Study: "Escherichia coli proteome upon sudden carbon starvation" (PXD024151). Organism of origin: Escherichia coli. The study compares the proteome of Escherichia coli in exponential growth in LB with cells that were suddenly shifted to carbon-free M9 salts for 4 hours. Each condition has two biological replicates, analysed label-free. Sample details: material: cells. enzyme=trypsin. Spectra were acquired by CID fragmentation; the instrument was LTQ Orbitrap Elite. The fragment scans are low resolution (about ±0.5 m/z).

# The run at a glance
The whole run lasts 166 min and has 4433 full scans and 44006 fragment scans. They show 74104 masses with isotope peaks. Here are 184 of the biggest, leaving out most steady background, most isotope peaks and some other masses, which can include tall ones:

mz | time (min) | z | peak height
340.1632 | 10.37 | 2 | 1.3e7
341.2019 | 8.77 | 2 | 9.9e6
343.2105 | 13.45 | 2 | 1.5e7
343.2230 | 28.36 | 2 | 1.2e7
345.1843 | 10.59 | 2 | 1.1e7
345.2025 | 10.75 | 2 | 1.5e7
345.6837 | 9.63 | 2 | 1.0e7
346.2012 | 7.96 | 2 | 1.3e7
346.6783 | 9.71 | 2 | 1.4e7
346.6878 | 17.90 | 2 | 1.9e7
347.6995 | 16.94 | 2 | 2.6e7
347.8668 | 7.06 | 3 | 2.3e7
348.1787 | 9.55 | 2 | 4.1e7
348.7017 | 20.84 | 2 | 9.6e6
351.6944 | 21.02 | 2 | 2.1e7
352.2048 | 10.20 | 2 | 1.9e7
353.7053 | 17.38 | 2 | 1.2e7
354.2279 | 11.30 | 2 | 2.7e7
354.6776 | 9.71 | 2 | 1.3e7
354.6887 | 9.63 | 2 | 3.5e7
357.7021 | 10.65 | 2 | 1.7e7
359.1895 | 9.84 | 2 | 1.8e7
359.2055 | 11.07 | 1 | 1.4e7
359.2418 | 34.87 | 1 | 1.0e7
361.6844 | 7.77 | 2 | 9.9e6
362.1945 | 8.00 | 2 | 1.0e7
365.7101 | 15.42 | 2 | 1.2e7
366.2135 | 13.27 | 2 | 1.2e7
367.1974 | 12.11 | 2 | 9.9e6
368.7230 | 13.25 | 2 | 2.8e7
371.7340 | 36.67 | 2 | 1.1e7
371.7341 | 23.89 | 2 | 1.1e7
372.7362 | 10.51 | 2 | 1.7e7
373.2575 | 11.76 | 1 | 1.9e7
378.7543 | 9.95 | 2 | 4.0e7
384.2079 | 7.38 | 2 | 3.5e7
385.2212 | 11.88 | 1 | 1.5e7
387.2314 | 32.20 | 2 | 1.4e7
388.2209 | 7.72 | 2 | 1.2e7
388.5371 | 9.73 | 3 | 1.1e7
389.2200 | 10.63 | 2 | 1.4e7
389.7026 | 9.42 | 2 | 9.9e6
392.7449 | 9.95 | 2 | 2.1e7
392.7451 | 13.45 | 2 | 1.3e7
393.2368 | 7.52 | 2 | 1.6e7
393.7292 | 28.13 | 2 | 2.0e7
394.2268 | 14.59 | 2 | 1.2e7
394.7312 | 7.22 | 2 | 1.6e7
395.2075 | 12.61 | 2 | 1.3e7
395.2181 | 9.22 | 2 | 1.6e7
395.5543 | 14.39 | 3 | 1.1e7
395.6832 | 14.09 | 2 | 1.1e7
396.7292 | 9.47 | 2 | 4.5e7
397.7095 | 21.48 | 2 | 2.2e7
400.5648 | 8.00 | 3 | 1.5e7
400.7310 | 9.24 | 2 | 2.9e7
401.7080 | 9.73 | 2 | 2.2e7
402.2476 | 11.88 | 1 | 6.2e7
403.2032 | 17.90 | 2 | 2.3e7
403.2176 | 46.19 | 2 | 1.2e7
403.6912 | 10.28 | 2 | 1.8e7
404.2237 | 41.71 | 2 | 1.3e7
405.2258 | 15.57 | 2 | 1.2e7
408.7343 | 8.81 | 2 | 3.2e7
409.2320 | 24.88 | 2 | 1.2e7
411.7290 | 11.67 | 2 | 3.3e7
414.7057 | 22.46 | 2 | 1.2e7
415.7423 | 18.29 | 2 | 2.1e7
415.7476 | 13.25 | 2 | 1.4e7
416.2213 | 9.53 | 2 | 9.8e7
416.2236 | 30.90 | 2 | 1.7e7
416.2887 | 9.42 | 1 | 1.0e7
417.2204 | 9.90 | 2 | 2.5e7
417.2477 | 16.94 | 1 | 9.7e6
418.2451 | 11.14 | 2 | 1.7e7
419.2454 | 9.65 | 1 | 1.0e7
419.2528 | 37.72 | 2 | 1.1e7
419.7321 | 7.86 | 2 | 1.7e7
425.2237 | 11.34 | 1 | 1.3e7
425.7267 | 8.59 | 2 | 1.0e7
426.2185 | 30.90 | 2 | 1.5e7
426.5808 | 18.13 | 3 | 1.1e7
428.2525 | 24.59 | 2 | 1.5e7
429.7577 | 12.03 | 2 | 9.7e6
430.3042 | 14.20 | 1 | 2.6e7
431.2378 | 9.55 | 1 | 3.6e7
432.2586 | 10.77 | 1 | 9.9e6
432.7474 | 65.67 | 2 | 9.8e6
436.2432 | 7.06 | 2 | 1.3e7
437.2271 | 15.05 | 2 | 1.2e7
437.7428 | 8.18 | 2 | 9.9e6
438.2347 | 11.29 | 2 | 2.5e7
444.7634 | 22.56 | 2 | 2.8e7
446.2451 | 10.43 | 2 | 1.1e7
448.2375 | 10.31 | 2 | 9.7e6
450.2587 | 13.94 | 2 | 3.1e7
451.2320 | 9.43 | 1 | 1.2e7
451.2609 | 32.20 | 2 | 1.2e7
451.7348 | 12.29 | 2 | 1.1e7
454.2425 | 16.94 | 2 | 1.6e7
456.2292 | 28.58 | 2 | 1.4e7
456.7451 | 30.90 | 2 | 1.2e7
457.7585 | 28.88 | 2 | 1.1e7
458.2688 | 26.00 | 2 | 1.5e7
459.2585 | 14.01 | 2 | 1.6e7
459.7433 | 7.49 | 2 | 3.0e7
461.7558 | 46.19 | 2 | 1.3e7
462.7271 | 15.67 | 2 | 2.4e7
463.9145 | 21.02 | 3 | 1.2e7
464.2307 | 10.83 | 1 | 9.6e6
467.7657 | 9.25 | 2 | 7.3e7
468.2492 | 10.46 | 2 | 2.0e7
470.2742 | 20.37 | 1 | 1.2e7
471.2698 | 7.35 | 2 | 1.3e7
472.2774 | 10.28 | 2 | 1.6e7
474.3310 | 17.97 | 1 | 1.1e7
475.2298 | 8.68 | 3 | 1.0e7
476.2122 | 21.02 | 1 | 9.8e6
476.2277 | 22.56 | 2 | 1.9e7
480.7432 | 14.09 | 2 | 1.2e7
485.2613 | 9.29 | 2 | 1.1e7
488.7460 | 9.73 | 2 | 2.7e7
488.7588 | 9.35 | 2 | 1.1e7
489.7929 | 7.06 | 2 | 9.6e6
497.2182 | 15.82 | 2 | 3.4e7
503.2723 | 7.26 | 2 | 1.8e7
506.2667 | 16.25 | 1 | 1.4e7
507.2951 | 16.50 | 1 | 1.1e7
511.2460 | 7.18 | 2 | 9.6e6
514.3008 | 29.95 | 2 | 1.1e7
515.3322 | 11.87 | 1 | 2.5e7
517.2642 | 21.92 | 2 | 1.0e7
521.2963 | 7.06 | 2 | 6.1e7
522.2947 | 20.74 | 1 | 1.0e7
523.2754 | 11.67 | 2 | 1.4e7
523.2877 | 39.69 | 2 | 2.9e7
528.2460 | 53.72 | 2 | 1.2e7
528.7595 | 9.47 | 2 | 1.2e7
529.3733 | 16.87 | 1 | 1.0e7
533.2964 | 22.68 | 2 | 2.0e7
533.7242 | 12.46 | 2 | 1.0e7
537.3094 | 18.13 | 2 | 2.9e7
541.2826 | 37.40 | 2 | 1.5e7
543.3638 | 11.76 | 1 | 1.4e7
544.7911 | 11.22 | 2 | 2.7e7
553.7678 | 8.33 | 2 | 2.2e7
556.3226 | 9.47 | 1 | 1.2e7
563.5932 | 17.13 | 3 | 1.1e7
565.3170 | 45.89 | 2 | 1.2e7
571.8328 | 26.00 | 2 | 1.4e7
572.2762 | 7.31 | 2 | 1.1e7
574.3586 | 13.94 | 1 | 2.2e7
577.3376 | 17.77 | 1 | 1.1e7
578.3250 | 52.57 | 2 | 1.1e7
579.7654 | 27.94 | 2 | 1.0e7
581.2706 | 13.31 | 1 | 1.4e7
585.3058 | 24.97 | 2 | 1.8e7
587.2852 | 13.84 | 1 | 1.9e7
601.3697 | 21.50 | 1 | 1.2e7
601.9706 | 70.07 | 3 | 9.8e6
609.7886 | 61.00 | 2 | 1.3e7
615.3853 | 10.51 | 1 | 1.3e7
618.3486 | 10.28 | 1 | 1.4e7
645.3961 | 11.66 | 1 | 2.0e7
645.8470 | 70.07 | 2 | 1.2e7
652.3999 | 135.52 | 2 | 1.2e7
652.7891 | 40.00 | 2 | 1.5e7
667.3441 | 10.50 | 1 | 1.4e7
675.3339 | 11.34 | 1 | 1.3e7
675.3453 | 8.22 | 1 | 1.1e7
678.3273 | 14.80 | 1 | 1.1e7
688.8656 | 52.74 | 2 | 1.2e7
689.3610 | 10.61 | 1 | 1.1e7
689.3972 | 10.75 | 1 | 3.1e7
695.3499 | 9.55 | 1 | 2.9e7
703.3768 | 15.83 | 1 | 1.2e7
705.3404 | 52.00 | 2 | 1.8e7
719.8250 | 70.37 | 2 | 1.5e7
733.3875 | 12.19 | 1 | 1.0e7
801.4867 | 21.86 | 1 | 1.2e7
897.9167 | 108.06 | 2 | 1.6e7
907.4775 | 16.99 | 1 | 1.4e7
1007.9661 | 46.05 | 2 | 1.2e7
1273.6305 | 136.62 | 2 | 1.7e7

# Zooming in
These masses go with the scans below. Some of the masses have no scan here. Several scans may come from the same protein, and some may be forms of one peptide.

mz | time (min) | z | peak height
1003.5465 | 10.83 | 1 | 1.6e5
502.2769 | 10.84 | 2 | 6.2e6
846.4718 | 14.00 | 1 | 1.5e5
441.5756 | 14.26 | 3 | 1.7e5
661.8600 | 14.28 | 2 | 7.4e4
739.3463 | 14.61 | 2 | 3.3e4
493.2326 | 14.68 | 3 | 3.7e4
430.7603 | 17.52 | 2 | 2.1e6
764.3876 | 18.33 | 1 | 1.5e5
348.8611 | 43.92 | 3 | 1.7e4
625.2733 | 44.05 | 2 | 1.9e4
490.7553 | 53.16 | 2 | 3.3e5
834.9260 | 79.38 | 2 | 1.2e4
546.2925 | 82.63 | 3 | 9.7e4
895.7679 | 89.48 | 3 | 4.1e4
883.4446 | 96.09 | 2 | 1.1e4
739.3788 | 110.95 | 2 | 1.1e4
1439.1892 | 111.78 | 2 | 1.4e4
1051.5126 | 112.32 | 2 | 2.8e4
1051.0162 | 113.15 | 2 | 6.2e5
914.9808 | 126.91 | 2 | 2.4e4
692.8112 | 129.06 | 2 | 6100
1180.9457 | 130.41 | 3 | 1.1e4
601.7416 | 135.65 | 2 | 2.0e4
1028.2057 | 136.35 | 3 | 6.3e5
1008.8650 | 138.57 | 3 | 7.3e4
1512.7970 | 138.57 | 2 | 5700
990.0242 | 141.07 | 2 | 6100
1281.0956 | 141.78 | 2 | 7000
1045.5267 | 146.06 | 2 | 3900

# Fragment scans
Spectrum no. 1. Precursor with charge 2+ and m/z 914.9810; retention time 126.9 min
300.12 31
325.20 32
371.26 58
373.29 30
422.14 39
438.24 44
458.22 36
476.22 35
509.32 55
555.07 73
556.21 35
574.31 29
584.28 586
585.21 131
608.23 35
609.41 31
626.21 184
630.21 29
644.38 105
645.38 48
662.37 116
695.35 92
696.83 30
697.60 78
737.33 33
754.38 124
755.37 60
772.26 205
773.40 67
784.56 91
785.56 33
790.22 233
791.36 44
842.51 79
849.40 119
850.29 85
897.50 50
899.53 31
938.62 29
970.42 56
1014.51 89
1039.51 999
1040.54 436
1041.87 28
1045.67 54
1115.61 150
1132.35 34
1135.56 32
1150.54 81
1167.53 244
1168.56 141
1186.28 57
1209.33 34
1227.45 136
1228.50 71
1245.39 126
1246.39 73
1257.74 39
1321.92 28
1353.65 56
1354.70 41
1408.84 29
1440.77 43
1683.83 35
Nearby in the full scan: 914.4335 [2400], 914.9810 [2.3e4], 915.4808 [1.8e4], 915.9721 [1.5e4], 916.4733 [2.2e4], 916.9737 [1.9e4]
Annotated peaks: y(3) at 373.29, y(5) at 584.28, y(6) at 697.60, y(7) at 784.56, y(10) at 1039.51, y(11) at 1167.53, y(12) at 1353.65, y(13) at 1440.77, b(5) at 476.22, b(6) at 662.37, b(7) at 790.22, b(11) at 1132.35, b(12) at 1245.39, y(11)-17 at 1150.54, b(3)-18 at 300.12, b(4)-18 at 371.26, b(5)-18 at 458.22, b(6)-18 at 644.38, b(7)-18 at 772.26, b(12)-18 at 1227.45, y(5) isotope at 585.21, b(6)-18 isotope at 645.38, y(7) isotope at 785.56, b(7) isotope at 791.36, y(10) isotope at 1040.54, y(11) isotope at 1168.56, b(12) isotope at 1246.39, y(12) isotope at 1354.70
Potential peptides:
1. SETASWQPSASIPNLLK	firm, 99%

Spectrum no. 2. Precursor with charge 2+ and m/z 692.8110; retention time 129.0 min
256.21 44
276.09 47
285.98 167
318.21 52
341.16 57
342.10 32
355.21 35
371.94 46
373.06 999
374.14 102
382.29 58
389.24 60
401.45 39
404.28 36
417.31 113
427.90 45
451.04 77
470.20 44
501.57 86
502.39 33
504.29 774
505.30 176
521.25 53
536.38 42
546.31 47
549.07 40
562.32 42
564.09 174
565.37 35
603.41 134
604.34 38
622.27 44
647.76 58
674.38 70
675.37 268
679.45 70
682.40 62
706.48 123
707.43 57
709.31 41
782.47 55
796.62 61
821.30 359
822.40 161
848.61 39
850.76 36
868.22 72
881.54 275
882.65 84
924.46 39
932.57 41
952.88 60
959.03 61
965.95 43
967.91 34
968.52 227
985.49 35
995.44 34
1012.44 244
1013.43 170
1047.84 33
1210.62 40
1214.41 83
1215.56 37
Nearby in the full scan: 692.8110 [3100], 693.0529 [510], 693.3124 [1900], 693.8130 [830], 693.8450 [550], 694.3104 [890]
Annotated peaks: y(2) at 276.09, y(3) at 373.06, y(4) at 504.29, y(5) at 603.41, y(6) at 706.48, y(7) at 821.30, y(8) at 968.52, y(10) at 1214.41, b(3) at 285.98, b(4) at 417.31, b(5) at 564.09, b(6) at 679.45, b(7) at 782.47, b(8) at 881.54, b(9) at 1012.44, b(11) at 1210.62, y(3)-18 at 355.21, b(5)-18 at 546.31, a(4) at 389.24, a(5) at 536.38, y(3) isotope at 374.14, y(4) isotope at 505.30, y(5) isotope at 604.34, y(6) isotope at 707.43, y(7) isotope at 822.40, b(8) isotope at 882.65, b(9) isotope at 1013.43, y(10) isotope at 1215.56
Potential peptides:
1. GIDMFDCVMPTR	firm, 99%

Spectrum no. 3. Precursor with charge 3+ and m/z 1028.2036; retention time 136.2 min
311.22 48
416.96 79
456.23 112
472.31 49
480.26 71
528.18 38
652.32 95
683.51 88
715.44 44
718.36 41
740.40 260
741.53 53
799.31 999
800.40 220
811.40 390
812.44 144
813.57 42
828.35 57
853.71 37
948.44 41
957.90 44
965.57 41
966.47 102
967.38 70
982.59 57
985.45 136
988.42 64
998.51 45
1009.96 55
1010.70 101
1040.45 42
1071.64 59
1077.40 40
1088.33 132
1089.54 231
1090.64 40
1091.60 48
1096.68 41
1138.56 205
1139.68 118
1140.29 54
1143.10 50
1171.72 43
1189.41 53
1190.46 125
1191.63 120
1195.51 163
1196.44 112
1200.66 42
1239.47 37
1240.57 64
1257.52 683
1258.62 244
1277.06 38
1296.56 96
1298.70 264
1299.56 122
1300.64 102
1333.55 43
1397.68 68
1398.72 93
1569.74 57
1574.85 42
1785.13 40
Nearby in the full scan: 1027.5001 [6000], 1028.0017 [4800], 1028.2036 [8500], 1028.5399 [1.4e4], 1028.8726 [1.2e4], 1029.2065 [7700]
Annotated peaks: y(7) at 811.40, y(10) at 1138.56, y(11) at 1298.70, y(28)^3 at 985.45, b(8) at 683.51, b(12) at 1096.68, b(13) at 1195.51, b(14) at 1296.56, b(15) at 1397.68, b(17) at 1569.74, y(6) or b(9) at 740.40, y(7) isotope at 812.44, y(10) isotope at 1139.68, b(13) isotope at 1196.44, y(11) isotope at 1299.56
Potential peptides:
1. AGDIAAAIGLKDVTTGDTLC(+57.02)DPDAPIILER as its M+1 isotope	tentative, 60%
2. AGDIAAAIGLKDVTTGDTLC(+57.02)DPDAPIILER(+0.98)	speculative, 20%

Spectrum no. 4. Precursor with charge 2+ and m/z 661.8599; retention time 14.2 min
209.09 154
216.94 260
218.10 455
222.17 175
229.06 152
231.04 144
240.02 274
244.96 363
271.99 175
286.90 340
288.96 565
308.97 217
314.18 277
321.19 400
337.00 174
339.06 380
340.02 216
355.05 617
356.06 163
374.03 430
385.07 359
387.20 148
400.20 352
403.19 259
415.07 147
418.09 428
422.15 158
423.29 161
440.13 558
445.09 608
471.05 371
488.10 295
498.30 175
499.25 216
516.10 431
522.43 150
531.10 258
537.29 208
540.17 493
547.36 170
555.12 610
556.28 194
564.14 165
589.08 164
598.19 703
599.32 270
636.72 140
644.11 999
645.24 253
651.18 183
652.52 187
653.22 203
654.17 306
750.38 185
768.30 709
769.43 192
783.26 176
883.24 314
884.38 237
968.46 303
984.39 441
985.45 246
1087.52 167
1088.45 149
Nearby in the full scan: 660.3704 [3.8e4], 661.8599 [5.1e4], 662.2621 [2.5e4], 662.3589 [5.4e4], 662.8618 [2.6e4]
Annotated peaks: y(2) at 218.10, y(3) at 355.05, y(5) at 540.17, y(7) at 768.30, y(7)^2 at 385.07, y(8) at 883.24, y(9) at 984.39, b(2) at 240.02, b(3) at 339.06, b(4) at 440.13, b(5) at 555.12, b(6) at 654.17, b(7) at 783.26, b(9) at 968.46, y(3)-18 at 337.00, y(6)-18 at 651.18, b(4)-18 at 422.15, b(10)-18 at 1087.52, y(3) isotope at 356.06, b(5) isotope at 556.28, y(7) isotope at 769.43, y(9) isotope at 985.45
Potential peptides:
1. (-17.03)-QKVTDVEGKHAK	firm, 99%

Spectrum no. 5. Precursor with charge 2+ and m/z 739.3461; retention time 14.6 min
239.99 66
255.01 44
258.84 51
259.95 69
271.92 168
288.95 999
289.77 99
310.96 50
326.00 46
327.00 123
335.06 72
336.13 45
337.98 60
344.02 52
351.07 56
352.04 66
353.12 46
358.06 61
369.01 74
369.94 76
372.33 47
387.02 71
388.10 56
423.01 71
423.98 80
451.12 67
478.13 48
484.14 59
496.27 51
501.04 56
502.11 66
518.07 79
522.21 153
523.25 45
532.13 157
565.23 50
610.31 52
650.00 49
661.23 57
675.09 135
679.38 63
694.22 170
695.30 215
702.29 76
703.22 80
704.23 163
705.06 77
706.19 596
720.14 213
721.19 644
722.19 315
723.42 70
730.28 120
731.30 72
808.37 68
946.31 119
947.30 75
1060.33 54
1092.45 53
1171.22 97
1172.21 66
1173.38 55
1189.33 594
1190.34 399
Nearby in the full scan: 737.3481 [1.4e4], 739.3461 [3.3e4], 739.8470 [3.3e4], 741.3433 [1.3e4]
Annotated peaks: y(2) at 288.95, y(4) at 532.13, y(5) at 661.23, y(6) at 808.37, y(8) at 1092.45, y(10)^2 at 675.09, b(7) at 946.31, b(9) at 1189.33, y(2)-17 at 271.92, y(3)-17 at 387.02, b(2)-18 at 239.99, b(3)-17 at 369.01, b(9)-18 at 1171.22, a(3) at 358.06, parent-18^2 at 730.28, b(9)-18 isotope at 1172.21, b(9) isotope at 1190.34
Potential peptides:
1. EQQQRFEQDNR	firm, 99%

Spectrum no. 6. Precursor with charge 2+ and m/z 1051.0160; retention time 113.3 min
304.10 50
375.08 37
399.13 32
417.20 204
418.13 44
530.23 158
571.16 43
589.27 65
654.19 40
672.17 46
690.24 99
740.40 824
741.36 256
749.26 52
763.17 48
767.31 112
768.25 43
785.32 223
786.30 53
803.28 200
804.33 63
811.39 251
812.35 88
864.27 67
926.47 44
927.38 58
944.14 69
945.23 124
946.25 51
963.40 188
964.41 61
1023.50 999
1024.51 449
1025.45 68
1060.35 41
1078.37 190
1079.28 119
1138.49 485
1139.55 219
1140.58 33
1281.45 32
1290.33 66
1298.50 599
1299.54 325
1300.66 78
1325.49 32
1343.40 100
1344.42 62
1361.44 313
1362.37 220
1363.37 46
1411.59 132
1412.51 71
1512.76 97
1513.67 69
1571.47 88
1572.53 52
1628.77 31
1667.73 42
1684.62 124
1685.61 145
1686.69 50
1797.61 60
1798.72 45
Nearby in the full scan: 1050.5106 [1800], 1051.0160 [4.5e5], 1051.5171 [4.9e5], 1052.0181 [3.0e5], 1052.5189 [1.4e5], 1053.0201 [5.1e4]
Annotated peaks: y(2) at 304.10, y(4) at 530.23, y(6) at 740.40, y(7) at 811.39, y(8) at 926.47, y(9) at 1023.50, y(10) at 1138.49, y(11) at 1298.50, y(12) at 1411.59, y(13) at 1512.76, b(6) at 589.27, b(7) at 690.24, b(8) at 803.28, b(9) at 963.40, b(10) at 1078.37, b(12) at 1290.33, b(13) at 1361.44, b(15) at 1571.47, y(11)-17 at 1281.45, y(15)-17 at 1667.73, b(6)-18 at 571.16, b(7)-18 at 672.17, b(8)-18 at 785.32, b(9)-18 at 945.23, b(10)-18 at 1060.35, b(13)-18 at 1343.40, y(3) or b(4) at 417.20, b(16) or y(15) at 1684.62, y(6) isotope at 741.36, b(8) isotope at 804.33, y(7) isotope at 812.35, b(9)-18 isotope at 946.25, b(9) isotope at 964.41, y(9) isotope at 1024.51, b(10) isotope at 1079.28, y(10) isotope at 1139.55, y(11) isotope at 1299.54, b(13)-18 isotope at 1344.42, b(13) isotope at 1362.37, y(12) isotope at 1412.51, y(13) isotope at 1513.67, b(15) isotope at 1572.53
Potential peptides:
1. DVTTGDTLC(+57.02)DPDAPIILER	firm, 99%

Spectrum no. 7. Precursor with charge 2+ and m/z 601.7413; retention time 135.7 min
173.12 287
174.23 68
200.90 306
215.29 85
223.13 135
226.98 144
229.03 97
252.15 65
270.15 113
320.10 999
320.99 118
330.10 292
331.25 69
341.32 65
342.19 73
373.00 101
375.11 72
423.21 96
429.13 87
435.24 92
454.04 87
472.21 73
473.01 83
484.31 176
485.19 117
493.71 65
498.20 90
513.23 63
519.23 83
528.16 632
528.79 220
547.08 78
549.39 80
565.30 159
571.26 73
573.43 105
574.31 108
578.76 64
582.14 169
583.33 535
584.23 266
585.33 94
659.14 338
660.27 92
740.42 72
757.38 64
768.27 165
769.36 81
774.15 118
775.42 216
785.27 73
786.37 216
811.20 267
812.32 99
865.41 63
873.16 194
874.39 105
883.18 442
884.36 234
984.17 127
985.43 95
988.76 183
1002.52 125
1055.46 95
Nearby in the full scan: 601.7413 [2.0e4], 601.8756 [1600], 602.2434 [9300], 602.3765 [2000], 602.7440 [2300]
Annotated peaks: y(2) at 223.13, y(3) at 320.10, y(4) at 435.24, y(6) at 774.15, y(7) at 873.16, y(8) at 1002.52, b(2) at 200.90, b(3) at 330.10, b(4) at 429.13, b(5) at 582.14, b(6) at 768.27, b(7) at 883.18, b(7)-18 at 865.41, a(2) at 173.12, b(6) isotope at 769.36, b(7) isotope at 884.36
Potential peptides:
1. SIEVDWDPGF with a calcium ion in place of two protons (+37.947 Da) (unlocalised)	good, 90%

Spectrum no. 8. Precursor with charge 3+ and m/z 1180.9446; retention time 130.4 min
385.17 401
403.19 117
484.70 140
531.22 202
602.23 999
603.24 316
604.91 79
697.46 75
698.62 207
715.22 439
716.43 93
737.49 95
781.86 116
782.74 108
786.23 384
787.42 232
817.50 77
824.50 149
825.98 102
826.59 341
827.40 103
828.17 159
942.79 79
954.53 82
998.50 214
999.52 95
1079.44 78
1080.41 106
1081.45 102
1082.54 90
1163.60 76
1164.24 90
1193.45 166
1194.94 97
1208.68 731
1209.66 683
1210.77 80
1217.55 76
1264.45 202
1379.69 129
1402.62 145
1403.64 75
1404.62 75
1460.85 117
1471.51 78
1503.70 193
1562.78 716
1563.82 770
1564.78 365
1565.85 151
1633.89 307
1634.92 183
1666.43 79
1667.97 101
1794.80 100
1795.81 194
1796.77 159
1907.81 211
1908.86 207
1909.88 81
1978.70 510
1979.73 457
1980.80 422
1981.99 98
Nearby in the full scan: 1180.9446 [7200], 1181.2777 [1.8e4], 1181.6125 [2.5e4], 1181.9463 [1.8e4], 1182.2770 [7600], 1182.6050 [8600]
Annotated peaks: y(3) at 385.17, y(6) at 698.62, y(7) at 826.59, y(9) at 998.50, y(11) at 1208.68, y(11)^2 at 604.91, y(14) at 1562.78, y(14)^2 at 781.86, y(15) at 1633.89, y(15)^2 at 817.50, b(4) at 403.19, b(5) at 531.22, b(6) at 602.23, b(7) at 715.22, b(8) at 786.23, b(10) at 1080.41, b(11) at 1217.55, b(13) at 1402.62, b(14) at 1503.70, b(15) at 1666.43, b(16) at 1794.80, b(17) at 1907.81, b(17)^2 at 954.53, b(18) at 1978.70, y(25)-18^2 at 1404.62, b(7)-18 at 697.46, b(6) isotope at 603.24, b(8) isotope at 787.42, y(7) isotope at 827.40, y(9) isotope at 999.52, y(11) isotope at 1209.66, b(13) isotope at 1403.64, y(14) isotope at 1563.82, y(15) isotope at 1634.92, b(17) isotope at 1908.86, b(18) isotope at 1979.73
Potential peptides:
1. (-17.03)-QAYGQALAMYHGQTYQIAPEQPLGDKTIVPIR	firm, 99%

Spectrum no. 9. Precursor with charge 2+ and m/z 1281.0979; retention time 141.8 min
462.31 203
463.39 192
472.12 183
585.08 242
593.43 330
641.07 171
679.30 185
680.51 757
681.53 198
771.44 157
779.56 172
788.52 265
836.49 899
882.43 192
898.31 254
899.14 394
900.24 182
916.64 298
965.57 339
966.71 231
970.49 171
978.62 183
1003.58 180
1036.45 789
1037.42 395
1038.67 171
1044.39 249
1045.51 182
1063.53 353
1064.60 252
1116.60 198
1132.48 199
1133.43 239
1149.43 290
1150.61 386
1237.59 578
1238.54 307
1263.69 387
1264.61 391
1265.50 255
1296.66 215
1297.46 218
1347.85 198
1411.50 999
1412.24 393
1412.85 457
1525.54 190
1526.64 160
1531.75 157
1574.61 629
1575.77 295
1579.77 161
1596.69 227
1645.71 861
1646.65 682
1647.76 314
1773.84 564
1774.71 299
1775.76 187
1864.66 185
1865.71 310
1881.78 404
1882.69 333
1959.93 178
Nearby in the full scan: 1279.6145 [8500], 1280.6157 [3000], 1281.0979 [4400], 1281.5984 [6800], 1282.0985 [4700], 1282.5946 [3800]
Annotated peaks: y(4) at 462.31, y(5) at 593.43, y(6) at 680.51, y(7) at 779.56, y(8) at 836.49, y(9) at 965.57, y(10) at 1036.45, y(11) at 1149.43, y(12) at 1296.66, y(13) at 1411.50, y(14) at 1574.61, y(15) at 1645.71, y(16) at 1773.84, y(17) at 1959.93, y(20)^2 at 1116.60, b(7) at 788.52, b(10) at 1150.61, b(13) at 1525.54, b(14) at 1596.69, b(17) at 1881.78, b(6)-17 at 585.08, b(7)-17 at 771.44, b(8)-18 at 898.31, b(9)-17 at 970.49, b(10)-18 at 1132.48, b(10)-17 at 1133.43, b(14)-17 at 1579.77, b(17)-17 at 1864.66, y(6) isotope at 681.53, y(9) isotope at 966.71, y(10) isotope at 1037.42, b(13) isotope at 1526.64, y(14) isotope at 1575.77, y(15) isotope at 1646.65, y(16) isotope at 1774.71, b(17) isotope at 1882.69
Potential peptides:
1. NSQTGNWQAYDM(+15.99)IAEGVSMITTK	firm, 99%

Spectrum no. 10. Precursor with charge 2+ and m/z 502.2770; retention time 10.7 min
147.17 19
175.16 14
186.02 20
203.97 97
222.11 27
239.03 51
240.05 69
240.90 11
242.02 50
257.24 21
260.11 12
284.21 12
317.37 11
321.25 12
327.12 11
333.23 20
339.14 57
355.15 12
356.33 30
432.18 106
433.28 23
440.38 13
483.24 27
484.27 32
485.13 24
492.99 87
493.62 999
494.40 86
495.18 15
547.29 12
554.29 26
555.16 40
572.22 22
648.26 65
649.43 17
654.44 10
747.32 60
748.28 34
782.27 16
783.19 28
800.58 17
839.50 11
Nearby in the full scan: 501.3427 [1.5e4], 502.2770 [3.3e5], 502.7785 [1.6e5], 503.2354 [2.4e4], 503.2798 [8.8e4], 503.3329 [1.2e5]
Annotated peaks: y(2) at 203.97, y(3) at 333.23, y(4) at 432.18, y(6) at 648.26, y(7) at 747.32, b(2) at 257.24, b(3) at 356.33, b(5) at 572.22, b(2)-18 at 239.03, b(2)-17 at 240.05, b(3)-17 at 339.14, b(5)-18 at 554.29, b(5)-17 at 555.16, b(7)-17 at 783.19, parent-18^2 at 493.62, y(4) isotope at 433.28, y(6) isotope at 649.43, y(7) isotope at 748.28
Potential peptides:
1. QKVTDVEGK	firm, 99%

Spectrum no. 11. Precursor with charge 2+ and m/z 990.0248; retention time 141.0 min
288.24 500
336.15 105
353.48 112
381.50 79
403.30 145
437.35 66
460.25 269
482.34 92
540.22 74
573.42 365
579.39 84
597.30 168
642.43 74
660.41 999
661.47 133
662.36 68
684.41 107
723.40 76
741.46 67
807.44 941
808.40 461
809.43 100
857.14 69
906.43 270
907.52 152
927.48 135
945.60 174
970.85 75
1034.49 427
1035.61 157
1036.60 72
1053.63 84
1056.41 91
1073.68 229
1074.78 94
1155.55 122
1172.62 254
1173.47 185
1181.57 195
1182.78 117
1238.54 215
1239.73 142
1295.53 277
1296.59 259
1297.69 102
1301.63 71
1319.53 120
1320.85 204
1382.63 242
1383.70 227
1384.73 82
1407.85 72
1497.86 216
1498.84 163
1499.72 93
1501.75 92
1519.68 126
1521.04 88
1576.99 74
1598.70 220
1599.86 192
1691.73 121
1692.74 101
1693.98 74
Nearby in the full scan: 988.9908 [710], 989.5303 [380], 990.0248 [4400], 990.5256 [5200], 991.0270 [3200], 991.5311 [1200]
Annotated peaks: y(2) at 288.24, y(3) at 403.30, y(4) at 460.25, y(5) at 573.42, y(6) at 660.41, y(7) at 807.44, y(8) at 906.43, y(9) at 1034.49, y(10) at 1181.57, y(11) at 1238.54, y(12) at 1295.53, y(13) at 1382.63, y(14) at 1497.86, y(15) at 1598.70, b(4) at 381.50, b(5) at 482.34, b(6) at 597.30, b(7) at 684.41, b(8) at 741.46, b(10) at 945.60, b(11) at 1073.68, b(12) at 1172.62, b(13) at 1319.53, b(15) at 1519.68, b(16) at 1576.99, b(17) at 1691.73, y(6)-18 at 642.43, b(6)-18 at 579.39, b(8)-18 at 723.40, b(10)-18 at 927.48, b(11)-17 at 1056.41, b(12)-17 at 1155.55, b(13)-18 at 1301.63, b(15)-18 at 1501.75, y(6) isotope at 661.47, y(7) isotope at 808.40, y(8) isotope at 907.52, y(9) isotope at 1035.61, b(11) isotope at 1074.78, b(12) isotope at 1173.47, y(11) isotope at 1239.73, y(12) isotope at 1296.59, y(13) isotope at 1383.70, y(14) isotope at 1498.84, y(15) isotope at 1599.86, b(17) isotope at 1692.74
Potential peptides:
1. GPILTDSGGFQVFSLGDIR	firm, 99%

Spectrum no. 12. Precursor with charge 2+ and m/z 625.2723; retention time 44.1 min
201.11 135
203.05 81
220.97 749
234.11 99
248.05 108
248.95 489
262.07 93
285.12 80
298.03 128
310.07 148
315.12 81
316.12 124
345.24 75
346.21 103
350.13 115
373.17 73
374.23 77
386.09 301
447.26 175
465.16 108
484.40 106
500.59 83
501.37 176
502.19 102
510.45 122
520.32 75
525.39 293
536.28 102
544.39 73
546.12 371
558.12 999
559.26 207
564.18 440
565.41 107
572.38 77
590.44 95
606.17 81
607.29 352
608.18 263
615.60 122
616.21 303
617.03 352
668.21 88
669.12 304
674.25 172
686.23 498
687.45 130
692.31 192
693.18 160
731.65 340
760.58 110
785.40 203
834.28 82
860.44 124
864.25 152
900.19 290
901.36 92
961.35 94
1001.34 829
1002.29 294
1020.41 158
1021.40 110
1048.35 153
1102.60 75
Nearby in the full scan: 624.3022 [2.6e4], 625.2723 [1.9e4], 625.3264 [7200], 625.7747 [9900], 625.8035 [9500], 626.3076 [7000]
Annotated peaks: y(2) at 285.12, y(3) at 386.09, y(5) at 558.12, y(6) at 686.23, y(7) at 785.40, y(8) at 900.19, y(9) at 1001.34, y(9)^2 at 501.37, b(2) at 248.95, b(3) at 350.13, b(4) at 465.16, b(5) at 564.18, b(6) at 692.31, b(8) at 864.25, b(10) at 1102.60, y(6)-18 at 668.21, b(5)-18 at 546.12, b(6)-18 at 674.25, a(2) at 220.97, parent-18^2 at 616.21, parent-17^2 at 617.03, y(5) isotope at 559.26, y(8) isotope at 901.36, y(9) isotope at 1002.29
Potential peptides:
1. TFTDVQGDTHE	firm, 99%

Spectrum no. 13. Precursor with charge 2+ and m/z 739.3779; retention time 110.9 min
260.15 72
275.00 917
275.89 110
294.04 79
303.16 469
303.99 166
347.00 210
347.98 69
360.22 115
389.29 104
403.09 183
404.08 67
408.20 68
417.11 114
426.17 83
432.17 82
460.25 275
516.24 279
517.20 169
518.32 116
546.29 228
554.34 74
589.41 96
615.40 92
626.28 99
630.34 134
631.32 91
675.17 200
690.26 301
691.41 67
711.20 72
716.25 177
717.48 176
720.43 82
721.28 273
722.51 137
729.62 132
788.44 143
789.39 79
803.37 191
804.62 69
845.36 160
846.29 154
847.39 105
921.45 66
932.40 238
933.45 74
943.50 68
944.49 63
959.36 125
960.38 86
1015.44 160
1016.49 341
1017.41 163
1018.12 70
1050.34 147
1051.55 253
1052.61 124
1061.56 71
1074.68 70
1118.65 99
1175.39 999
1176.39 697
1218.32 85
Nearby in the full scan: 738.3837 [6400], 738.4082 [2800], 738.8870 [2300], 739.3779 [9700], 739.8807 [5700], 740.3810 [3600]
Annotated peaks: y(2) at 260.15, y(3) at 389.29, y(4) at 460.25, y(5) at 589.41, y(6) at 690.26, y(7) at 803.37, y(8) at 932.40, y(9) at 1061.56, y(10) at 1118.65, y(11) at 1175.39, b(2) at 303.16, b(3) at 360.22, b(4) at 417.11, b(5) at 546.29, b(6) at 675.17, b(7) at 788.44, b(11) at 1218.32, a(2) at 275.00, y(6) isotope at 691.41, b(7) isotope at 789.39, y(8) isotope at 933.45, y(11) isotope at 1176.39
Potential peptides:
1. (+26.02)-YLGGEELTEAEIK	good, 90%

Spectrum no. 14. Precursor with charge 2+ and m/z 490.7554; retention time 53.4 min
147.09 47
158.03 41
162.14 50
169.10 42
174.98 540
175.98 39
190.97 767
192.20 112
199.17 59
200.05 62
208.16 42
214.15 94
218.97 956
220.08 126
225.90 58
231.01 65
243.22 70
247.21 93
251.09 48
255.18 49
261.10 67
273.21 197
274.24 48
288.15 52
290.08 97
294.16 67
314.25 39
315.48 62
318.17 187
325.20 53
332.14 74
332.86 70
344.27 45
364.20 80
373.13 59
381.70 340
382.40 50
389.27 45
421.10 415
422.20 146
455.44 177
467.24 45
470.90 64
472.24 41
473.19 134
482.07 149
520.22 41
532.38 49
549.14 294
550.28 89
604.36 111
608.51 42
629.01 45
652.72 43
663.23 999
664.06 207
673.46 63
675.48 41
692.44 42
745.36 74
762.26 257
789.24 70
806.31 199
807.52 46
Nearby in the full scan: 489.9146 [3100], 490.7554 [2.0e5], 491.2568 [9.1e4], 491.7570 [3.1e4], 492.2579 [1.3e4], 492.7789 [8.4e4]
Annotated peaks: y(1) at 174.98, y(3) at 421.10, y(4) at 549.14, y(5) at 663.23, y(6) at 762.26, y(6)^2 at 381.70, y(7)^2 at 455.44, b(2) at 218.97, b(3) at 318.17, b(7) at 806.31, y(1)-17 at 158.03, y(6)-17 at 745.36, b(7)-17 at 789.24, a(2) at 190.97, y(2) or a(3) at 290.08, y(3) isotope at 422.20, y(4) isotope at 550.28, y(5) isotope at 664.06
Potential peptides:
1. AFVNKMDR	firm, 99%

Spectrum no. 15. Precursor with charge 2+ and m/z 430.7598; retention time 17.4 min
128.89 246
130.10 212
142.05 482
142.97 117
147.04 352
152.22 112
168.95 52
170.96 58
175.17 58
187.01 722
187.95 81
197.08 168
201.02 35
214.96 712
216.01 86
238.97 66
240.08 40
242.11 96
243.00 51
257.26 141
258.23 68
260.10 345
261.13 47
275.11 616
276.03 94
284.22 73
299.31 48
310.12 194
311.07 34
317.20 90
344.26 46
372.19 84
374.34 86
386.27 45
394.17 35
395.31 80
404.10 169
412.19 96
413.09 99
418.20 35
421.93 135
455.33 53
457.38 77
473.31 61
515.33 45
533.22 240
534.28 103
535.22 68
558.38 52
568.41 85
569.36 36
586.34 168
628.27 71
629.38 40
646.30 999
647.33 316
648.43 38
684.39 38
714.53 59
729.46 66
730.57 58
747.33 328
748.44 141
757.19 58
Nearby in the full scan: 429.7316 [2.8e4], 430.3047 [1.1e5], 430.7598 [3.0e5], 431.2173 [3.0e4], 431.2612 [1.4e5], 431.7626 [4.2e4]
Annotated peaks: y(1) at 147.04, y(2) at 275.11, y(3) at 404.10, y(4) at 533.22, y(5) at 646.30, y(6) at 747.33, y(6)^2 at 374.34, b(2) at 214.96, b(5) at 586.34, y(5)-18 at 628.27, b(2)-18 at 197.08, b(3)-18 at 310.12, a(2) at 187.01, parent-18^2 at 421.93, y(4) isotope at 534.28, y(5) isotope at 647.33, y(6) isotope at 748.44
Potential peptides:
1. ITLEEKK	firm, 99%

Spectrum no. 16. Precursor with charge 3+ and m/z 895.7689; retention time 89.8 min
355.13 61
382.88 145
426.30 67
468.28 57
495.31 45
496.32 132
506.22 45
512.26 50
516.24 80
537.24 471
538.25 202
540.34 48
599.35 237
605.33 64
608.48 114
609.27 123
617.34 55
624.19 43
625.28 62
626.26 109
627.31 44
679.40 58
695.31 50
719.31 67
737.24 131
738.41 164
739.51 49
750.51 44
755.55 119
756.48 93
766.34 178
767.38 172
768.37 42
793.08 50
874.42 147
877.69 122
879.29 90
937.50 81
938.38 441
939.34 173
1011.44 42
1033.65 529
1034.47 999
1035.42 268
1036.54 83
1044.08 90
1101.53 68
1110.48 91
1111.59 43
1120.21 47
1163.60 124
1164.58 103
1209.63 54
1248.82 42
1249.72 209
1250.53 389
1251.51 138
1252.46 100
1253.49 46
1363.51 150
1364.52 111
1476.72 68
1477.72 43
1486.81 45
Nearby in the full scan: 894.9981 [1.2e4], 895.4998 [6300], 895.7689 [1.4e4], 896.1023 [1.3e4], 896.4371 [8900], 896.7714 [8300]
Annotated peaks: y(6) at 599.35, y(9) at 938.38, y(10) at 1101.53, y(12) at 1363.51, y(13) at 1476.72, b(10) at 1011.44, b(10)^2 at 506.22, b(11) at 1110.48, b(12) at 1209.63, b(12)^2 at 605.33, b(14)^2 at 719.31, b(15)^2 at 793.08, b(19)^2 at 1044.08, a(7) at 626.26, b(9) or b(16)^2 at 874.42, y(9) isotope at 939.34, b(11) isotope at 1111.59, y(12) isotope at 1364.52, y(13) isotope at 1477.72
Potential peptides:
1. (-17.03)-QSGGRGQYGHVVIDM(+15.99)YPLEPGSNPK	good, 90%

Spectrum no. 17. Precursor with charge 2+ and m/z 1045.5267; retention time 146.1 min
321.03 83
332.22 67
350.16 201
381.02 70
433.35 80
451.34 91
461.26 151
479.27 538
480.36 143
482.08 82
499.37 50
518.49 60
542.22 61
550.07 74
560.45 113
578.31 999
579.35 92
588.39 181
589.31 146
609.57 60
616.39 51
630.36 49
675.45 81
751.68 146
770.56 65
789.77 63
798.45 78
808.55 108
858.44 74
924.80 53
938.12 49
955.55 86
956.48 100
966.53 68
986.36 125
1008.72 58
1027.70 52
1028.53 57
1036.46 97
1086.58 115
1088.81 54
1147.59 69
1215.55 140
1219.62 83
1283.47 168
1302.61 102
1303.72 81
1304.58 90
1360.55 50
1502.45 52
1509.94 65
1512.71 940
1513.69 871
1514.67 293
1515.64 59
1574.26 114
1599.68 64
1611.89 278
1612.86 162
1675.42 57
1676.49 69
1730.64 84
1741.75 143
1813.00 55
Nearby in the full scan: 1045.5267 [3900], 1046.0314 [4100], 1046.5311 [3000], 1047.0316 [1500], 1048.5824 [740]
Annotated peaks: y(5) at 588.39, y(6) at 751.68, y(7) at 808.55, y(8) at 955.55, y(9) at 1086.58, y(10) at 1215.55, y(11) at 1302.61, y(13) at 1512.71, y(14) at 1611.89, b(3) at 350.16, b(4) at 479.27, b(5) at 578.31, b(6) at 675.45, y(4)-18 at 499.37, b(3)-18 at 332.22, b(4)-18 at 461.26, b(5)-18 at 560.45, b(7)-18 at 770.56, b(8)-17 at 858.44, b(9)-18 at 986.36, a(4) at 451.34, parent-18^2 at 1036.46, b(4) isotope at 480.36, b(5) isotope at 579.35, y(11) isotope at 1303.72, y(13) isotope at 1513.69, y(14) isotope at 1612.86
Potential peptides:
1. (+27.99)-IHAEVPLSEMFGYATQLR	good, 90%

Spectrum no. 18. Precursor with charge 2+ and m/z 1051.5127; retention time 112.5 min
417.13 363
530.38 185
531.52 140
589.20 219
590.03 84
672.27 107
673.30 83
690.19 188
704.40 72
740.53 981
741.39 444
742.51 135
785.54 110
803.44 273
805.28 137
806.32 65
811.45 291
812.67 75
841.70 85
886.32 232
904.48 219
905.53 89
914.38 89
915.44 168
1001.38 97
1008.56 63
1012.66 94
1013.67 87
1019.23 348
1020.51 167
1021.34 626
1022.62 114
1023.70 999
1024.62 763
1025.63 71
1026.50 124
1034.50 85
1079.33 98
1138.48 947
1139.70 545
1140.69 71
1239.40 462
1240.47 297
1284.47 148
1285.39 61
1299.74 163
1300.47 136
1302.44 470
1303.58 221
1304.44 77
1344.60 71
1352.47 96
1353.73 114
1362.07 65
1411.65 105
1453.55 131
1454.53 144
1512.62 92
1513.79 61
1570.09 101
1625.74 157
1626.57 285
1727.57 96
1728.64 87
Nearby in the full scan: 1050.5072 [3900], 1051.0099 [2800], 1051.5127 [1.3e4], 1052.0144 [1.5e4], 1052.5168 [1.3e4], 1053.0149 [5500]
Annotated peaks: y(4) at 530.38, y(6) at 740.53, y(7) at 811.45, y(9) at 1023.70, y(10) at 1138.48, y(12) at 1411.65, y(13) at 1512.62, b(6) at 589.20, b(7) at 690.19, b(8) at 803.44, b(7)-18 at 672.27, b(13)-17 at 1344.60, y(3) or b(4) at 417.13, b(6) isotope at 590.03, y(6) isotope at 741.39, y(9) isotope at 1024.62, y(13) isotope at 1513.79
Potential peptides:
1. DVTTGDTLC(+57.02)DPDAPIILER as its M+1 isotope	fair, 70%

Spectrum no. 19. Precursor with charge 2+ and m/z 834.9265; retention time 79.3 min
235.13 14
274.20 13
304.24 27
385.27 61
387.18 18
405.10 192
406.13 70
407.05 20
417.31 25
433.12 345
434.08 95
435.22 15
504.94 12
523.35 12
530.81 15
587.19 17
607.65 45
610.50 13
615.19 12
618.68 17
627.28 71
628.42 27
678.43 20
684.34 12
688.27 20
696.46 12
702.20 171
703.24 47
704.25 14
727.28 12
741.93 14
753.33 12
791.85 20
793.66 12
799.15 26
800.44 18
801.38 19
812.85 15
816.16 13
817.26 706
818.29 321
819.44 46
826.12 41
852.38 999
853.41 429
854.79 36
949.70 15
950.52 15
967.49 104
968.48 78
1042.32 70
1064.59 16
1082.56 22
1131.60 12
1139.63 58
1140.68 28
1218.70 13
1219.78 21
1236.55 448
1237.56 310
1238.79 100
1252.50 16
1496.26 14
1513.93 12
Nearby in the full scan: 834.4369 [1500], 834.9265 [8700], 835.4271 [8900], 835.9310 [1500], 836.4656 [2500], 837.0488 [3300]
Annotated peaks: y(2) at 304.24, y(3) at 417.31, y(5) at 627.28, y(7) at 852.38, y(8) at 967.49, y(9) at 1082.56, y(11) at 1236.55, b(4) at 433.12, b(7) at 702.20, b(8) at 817.26, b(10) at 1042.32, b(12) at 1252.50, y(12)-18^2 at 678.43, b(8)-18 at 799.15, a(4) at 405.10, b(4) isotope at 434.08, y(5) isotope at 628.42, b(7) isotope at 703.24, b(8) isotope at 818.29, y(7) isotope at 853.41, y(8) isotope at 968.48, y(11) isotope at 1237.56
Potential peptides:
1. (-17.03)-QAIHPGDDPQPLIER	firm, 99%

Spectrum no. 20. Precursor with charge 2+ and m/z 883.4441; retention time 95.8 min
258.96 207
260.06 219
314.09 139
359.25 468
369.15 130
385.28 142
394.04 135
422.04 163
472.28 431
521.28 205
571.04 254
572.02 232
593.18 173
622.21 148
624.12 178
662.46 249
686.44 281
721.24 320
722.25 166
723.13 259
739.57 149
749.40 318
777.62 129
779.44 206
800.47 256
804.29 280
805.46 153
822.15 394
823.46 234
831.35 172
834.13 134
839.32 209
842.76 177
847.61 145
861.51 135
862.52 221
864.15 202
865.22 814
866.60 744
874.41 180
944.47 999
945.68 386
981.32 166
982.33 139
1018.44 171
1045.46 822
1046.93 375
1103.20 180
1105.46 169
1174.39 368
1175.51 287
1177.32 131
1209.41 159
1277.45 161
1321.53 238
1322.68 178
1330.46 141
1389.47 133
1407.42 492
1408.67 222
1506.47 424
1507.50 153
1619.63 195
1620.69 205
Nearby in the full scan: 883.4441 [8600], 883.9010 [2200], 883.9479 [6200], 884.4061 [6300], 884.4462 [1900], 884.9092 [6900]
Annotated peaks: y(2) at 260.06, y(3) at 359.25, y(4) at 472.28, y(6) at 686.44, y(7) at 800.47, y(9) at 944.47, y(10) at 1045.46, y(11) at 1174.39, y(12) at 1321.53, y(15)^2 at 834.13, b(3) at 314.09, b(6) at 721.24, b(7) at 822.15, b(13) at 1407.42, b(14) at 1506.47, b(15) at 1619.63, b(7)-18 at 804.29, b(11)-18 at 1177.32, b(12)-17 at 1277.45, b(13)-18 at 1389.47, parent-18^2 at 874.41, b(6) isotope at 722.25, b(7)-18 isotope at 805.46, y(11) isotope at 1175.51, y(12) isotope at 1322.68, b(14) isotope at 1507.50, b(15) isotope at 1620.69
Potential peptides:
1. VVDMM(+15.99)ETGSNDVLVIK	good, 90%
2. VVDM(+15.99)METGSNDVLVIK	speculative, 5%

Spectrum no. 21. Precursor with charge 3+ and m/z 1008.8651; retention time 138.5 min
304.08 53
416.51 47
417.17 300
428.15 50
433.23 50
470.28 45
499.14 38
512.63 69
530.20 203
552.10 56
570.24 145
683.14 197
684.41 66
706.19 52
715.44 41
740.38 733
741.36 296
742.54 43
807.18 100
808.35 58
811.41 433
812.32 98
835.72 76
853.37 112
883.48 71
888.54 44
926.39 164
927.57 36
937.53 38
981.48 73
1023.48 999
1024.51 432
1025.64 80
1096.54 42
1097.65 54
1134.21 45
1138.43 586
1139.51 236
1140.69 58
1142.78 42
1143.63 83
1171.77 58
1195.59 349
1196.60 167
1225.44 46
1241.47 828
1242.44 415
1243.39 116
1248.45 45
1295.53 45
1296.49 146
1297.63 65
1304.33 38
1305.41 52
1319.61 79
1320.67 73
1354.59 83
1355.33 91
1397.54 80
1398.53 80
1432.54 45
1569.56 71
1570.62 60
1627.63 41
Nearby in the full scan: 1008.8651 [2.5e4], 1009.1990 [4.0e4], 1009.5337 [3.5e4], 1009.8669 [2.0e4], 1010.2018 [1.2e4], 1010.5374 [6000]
Compared with scan 6, the neutral mass is about 923.56 Da heavier. The peaks in common include scan 6's y(2), y(4), y(6), y(7), y(8), y(9) and y(10).
Annotated peaks: y(2) at 304.08, y(3) at 417.17, y(4) at 530.20, y(6) at 740.38, y(7) at 811.41, y(8) at 926.39, y(9) at 1023.48, y(10) at 1138.43, y(11) at 1241.47, y(12) at 1354.59, y(15) at 1627.63, y(22)^2 at 1171.77, b(5) at 428.15, b(6) at 499.14, b(7) at 570.24, b(8) at 683.14, b(10) at 853.37, b(11) at 981.48, b(12) at 1096.54, b(13) at 1195.59, b(14) at 1296.49, b(15) at 1397.54, b(7)-18 at 552.10, b(19)-18^2 at 883.48, b(27)-18^2 at 1295.53, y(6) isotope at 741.36, y(7) isotope at 812.32, y(8) isotope at 927.57, y(9) isotope at 1024.51, y(10) isotope at 1139.51, b(13) isotope at 1196.60, y(11) isotope at 1242.44, b(14) isotope at 1297.63, b(15) isotope at 1398.53
Potential peptides:
1. AGDIAAAIGLKDVTTGDTLCDPDAPIILER	firm, 99%

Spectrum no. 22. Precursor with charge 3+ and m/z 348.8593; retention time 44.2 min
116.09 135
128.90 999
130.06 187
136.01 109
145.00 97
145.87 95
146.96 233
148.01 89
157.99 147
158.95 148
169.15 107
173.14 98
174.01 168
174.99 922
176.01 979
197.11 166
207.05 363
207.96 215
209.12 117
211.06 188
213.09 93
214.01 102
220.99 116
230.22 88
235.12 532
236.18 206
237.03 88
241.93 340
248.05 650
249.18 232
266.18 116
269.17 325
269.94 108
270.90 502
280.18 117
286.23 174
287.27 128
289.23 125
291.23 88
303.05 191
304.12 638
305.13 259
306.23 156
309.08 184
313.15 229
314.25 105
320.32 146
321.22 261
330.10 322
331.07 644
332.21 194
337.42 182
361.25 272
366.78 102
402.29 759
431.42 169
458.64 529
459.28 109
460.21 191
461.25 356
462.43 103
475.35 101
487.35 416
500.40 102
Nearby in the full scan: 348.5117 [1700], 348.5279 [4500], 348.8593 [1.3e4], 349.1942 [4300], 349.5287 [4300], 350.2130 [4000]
Annotated peaks: y(1) at 174.99, y(2) at 303.05, y(4)^2 at 309.08, y(5)^2 at 366.78, y(6)^2 at 402.29, y(7)^2 at 458.64, y(8)^2 at 487.35, b(2) at 128.90, b(3) at 241.93, b(4) at 313.15, immonium W at 158.95
Potential peptides:
1. AGIADWQKR	firm, 99%

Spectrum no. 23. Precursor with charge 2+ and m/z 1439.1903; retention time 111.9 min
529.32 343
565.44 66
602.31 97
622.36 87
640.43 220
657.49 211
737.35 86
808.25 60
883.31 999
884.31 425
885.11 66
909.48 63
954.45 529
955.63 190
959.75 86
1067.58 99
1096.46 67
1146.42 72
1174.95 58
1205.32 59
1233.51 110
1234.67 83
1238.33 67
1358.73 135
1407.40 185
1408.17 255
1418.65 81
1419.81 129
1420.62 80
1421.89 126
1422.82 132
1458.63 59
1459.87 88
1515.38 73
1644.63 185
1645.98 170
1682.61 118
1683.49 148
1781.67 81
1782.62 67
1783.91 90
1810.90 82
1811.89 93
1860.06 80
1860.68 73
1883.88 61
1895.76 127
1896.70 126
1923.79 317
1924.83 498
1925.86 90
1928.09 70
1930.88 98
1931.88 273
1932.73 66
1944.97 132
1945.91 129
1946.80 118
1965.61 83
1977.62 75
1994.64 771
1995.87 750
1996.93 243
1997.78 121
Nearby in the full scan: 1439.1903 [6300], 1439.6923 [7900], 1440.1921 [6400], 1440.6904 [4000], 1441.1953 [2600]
Annotated peaks: y(5) at 529.32, y(6) at 657.49, y(8) at 883.31, y(9) at 954.45, y(10) at 1067.58, y(12) at 1358.73, y(13) at 1459.87, y(15) at 1644.63, y(16) at 1781.67, y(17) at 1944.97, y(22)^2 at 1238.33, b(6) at 602.31, b(10) at 1096.46, b(11) at 1233.51, b(13) at 1418.65, b(15) at 1682.61, b(16) at 1810.90, b(17) at 1923.79, b(18) at 1994.64, b(21)^2 at 1174.95, y(6)-17 at 640.43, a(11) at 1205.32, y(8) isotope at 884.31, y(9) isotope at 955.63, b(11) isotope at 1234.67, b(15) isotope at 1683.49, y(16) isotope at 1782.62, b(16) isotope at 1811.89, y(17) isotope at 1945.91
Potential peptides:
1. (-17.03)-QAYGQALAM(+15.99)YHGQTYQIAPEQPLGDK	firm, 99%

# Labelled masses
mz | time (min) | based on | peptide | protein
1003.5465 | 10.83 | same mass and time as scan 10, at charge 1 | QKVTDVEGK | fusA
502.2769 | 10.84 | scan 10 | QKVTDVEGK | fusA
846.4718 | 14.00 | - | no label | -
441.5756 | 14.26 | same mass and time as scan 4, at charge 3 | (-17.03)-QKVTDVEGKHAK | fusA
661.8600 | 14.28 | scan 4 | (-17.03)-QKVTDVEGKHAK | fusA
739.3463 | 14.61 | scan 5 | EQQQRFEQDNR | epmA
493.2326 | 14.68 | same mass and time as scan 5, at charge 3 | EQQQRFEQDNR | epmA
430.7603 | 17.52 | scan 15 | ITLEEKK | mlaC
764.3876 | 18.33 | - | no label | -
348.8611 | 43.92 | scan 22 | AGIADWQKR | lpoA
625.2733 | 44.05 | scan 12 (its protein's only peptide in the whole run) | TFTDVQGDTHE | narX (rests on one peptide)
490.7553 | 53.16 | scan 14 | AFVNKMDR | fusA
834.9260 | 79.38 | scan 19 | (-17.03)-QAIHPGDDPQPLIER | ydcJ
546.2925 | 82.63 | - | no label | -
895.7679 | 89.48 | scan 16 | (-17.03)-QSGGRGQYGHVVIDM(+15.99)YPLEPGSNPK | fusA
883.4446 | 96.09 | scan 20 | VVDMM(+15.99)ETGSNDVLVIK (site uncertain) | rimM
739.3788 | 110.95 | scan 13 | (+26.02)-YLGGEELTEAEIK | fusA
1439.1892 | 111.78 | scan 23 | (-17.03)-QAYGQALAM(+15.99)YHGQTYQIAPEQPLGDK | mlaC
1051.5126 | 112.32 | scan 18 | DVTTGDTLC(+57.02)DPDAPIILER as its M+1 isotope (uncertain) | fusA, if the peptide is right
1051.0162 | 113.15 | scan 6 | DVTTGDTLC(+57.02)DPDAPIILER | fusA
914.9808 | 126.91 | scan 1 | SETASWQPSASIPNLLK | epmA
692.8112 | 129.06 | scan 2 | GIDMFDCVMPTR | tgt
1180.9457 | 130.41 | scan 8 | (-17.03)-QAYGQALAMYHGQTYQIAPEQPLGDKTIVPIR | mlaC
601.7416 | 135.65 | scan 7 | SIEVDWDPGF and a calcium ion in place of two protons (+37.947 Da), position not fixed by the fragments | rimM
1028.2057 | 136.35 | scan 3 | AGDIAAAIGLKDVTTGDTLC(+57.02)DPDAPIILER as its M+1 isotope (uncertain) | fusA, if the peptide is right
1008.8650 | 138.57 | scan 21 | AGDIAAAIGLKDVTTGDTLCDPDAPIILER | fusA
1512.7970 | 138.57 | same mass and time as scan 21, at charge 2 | AGDIAAAIGLKDVTTGDTLCDPDAPIILER | fusA
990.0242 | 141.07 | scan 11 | GPILTDSGGFQVFSLGDIR | tgt
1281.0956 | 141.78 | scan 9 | NSQTGNWQAYDM(+15.99)IAEGVSMITTK | mlaC
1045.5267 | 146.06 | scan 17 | (+27.99)-IHAEVPLSEMFGYATQLR | fusA

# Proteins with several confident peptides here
- Scans 1 and 5: 2 peptides of Elongation factor P--(R)-beta-lysine ligase (epmA, P0A8N9). These scans cover residues 2-18 and 257-267 of its 325 residues.
- Scans 2 and 11: 2 peptides of Queuine tRNA-ribosyltransferase (tgt, P0A849). These scans cover residues 84-102 and 259-270 of its 375 residues.
- Scans 4, 6, 10, 13, 14, 16, 17 and 21: 8 peptides of Elongation factor G (fusA, P0A6N0). These scans cover residues 139-146, 237-249, 379-408, 496-532 and 654-671 of its 704 residues. Scans 3 and 18 may belong here too.
- Scans 7 and 20: 2 peptides of Ribosome maturation factor RimM (rimM, P0A7X8). These scans cover residues 127-142 and 173-182 of its 182 residues.
- Scans 8, 9, 15 and 23: 4 peptides of Intermembrane phospholipid transport system binding protein MlaC (mlaC, P0ADV7). These scans cover residues 103-134, 155-177 and 205-211 of its 211 residues.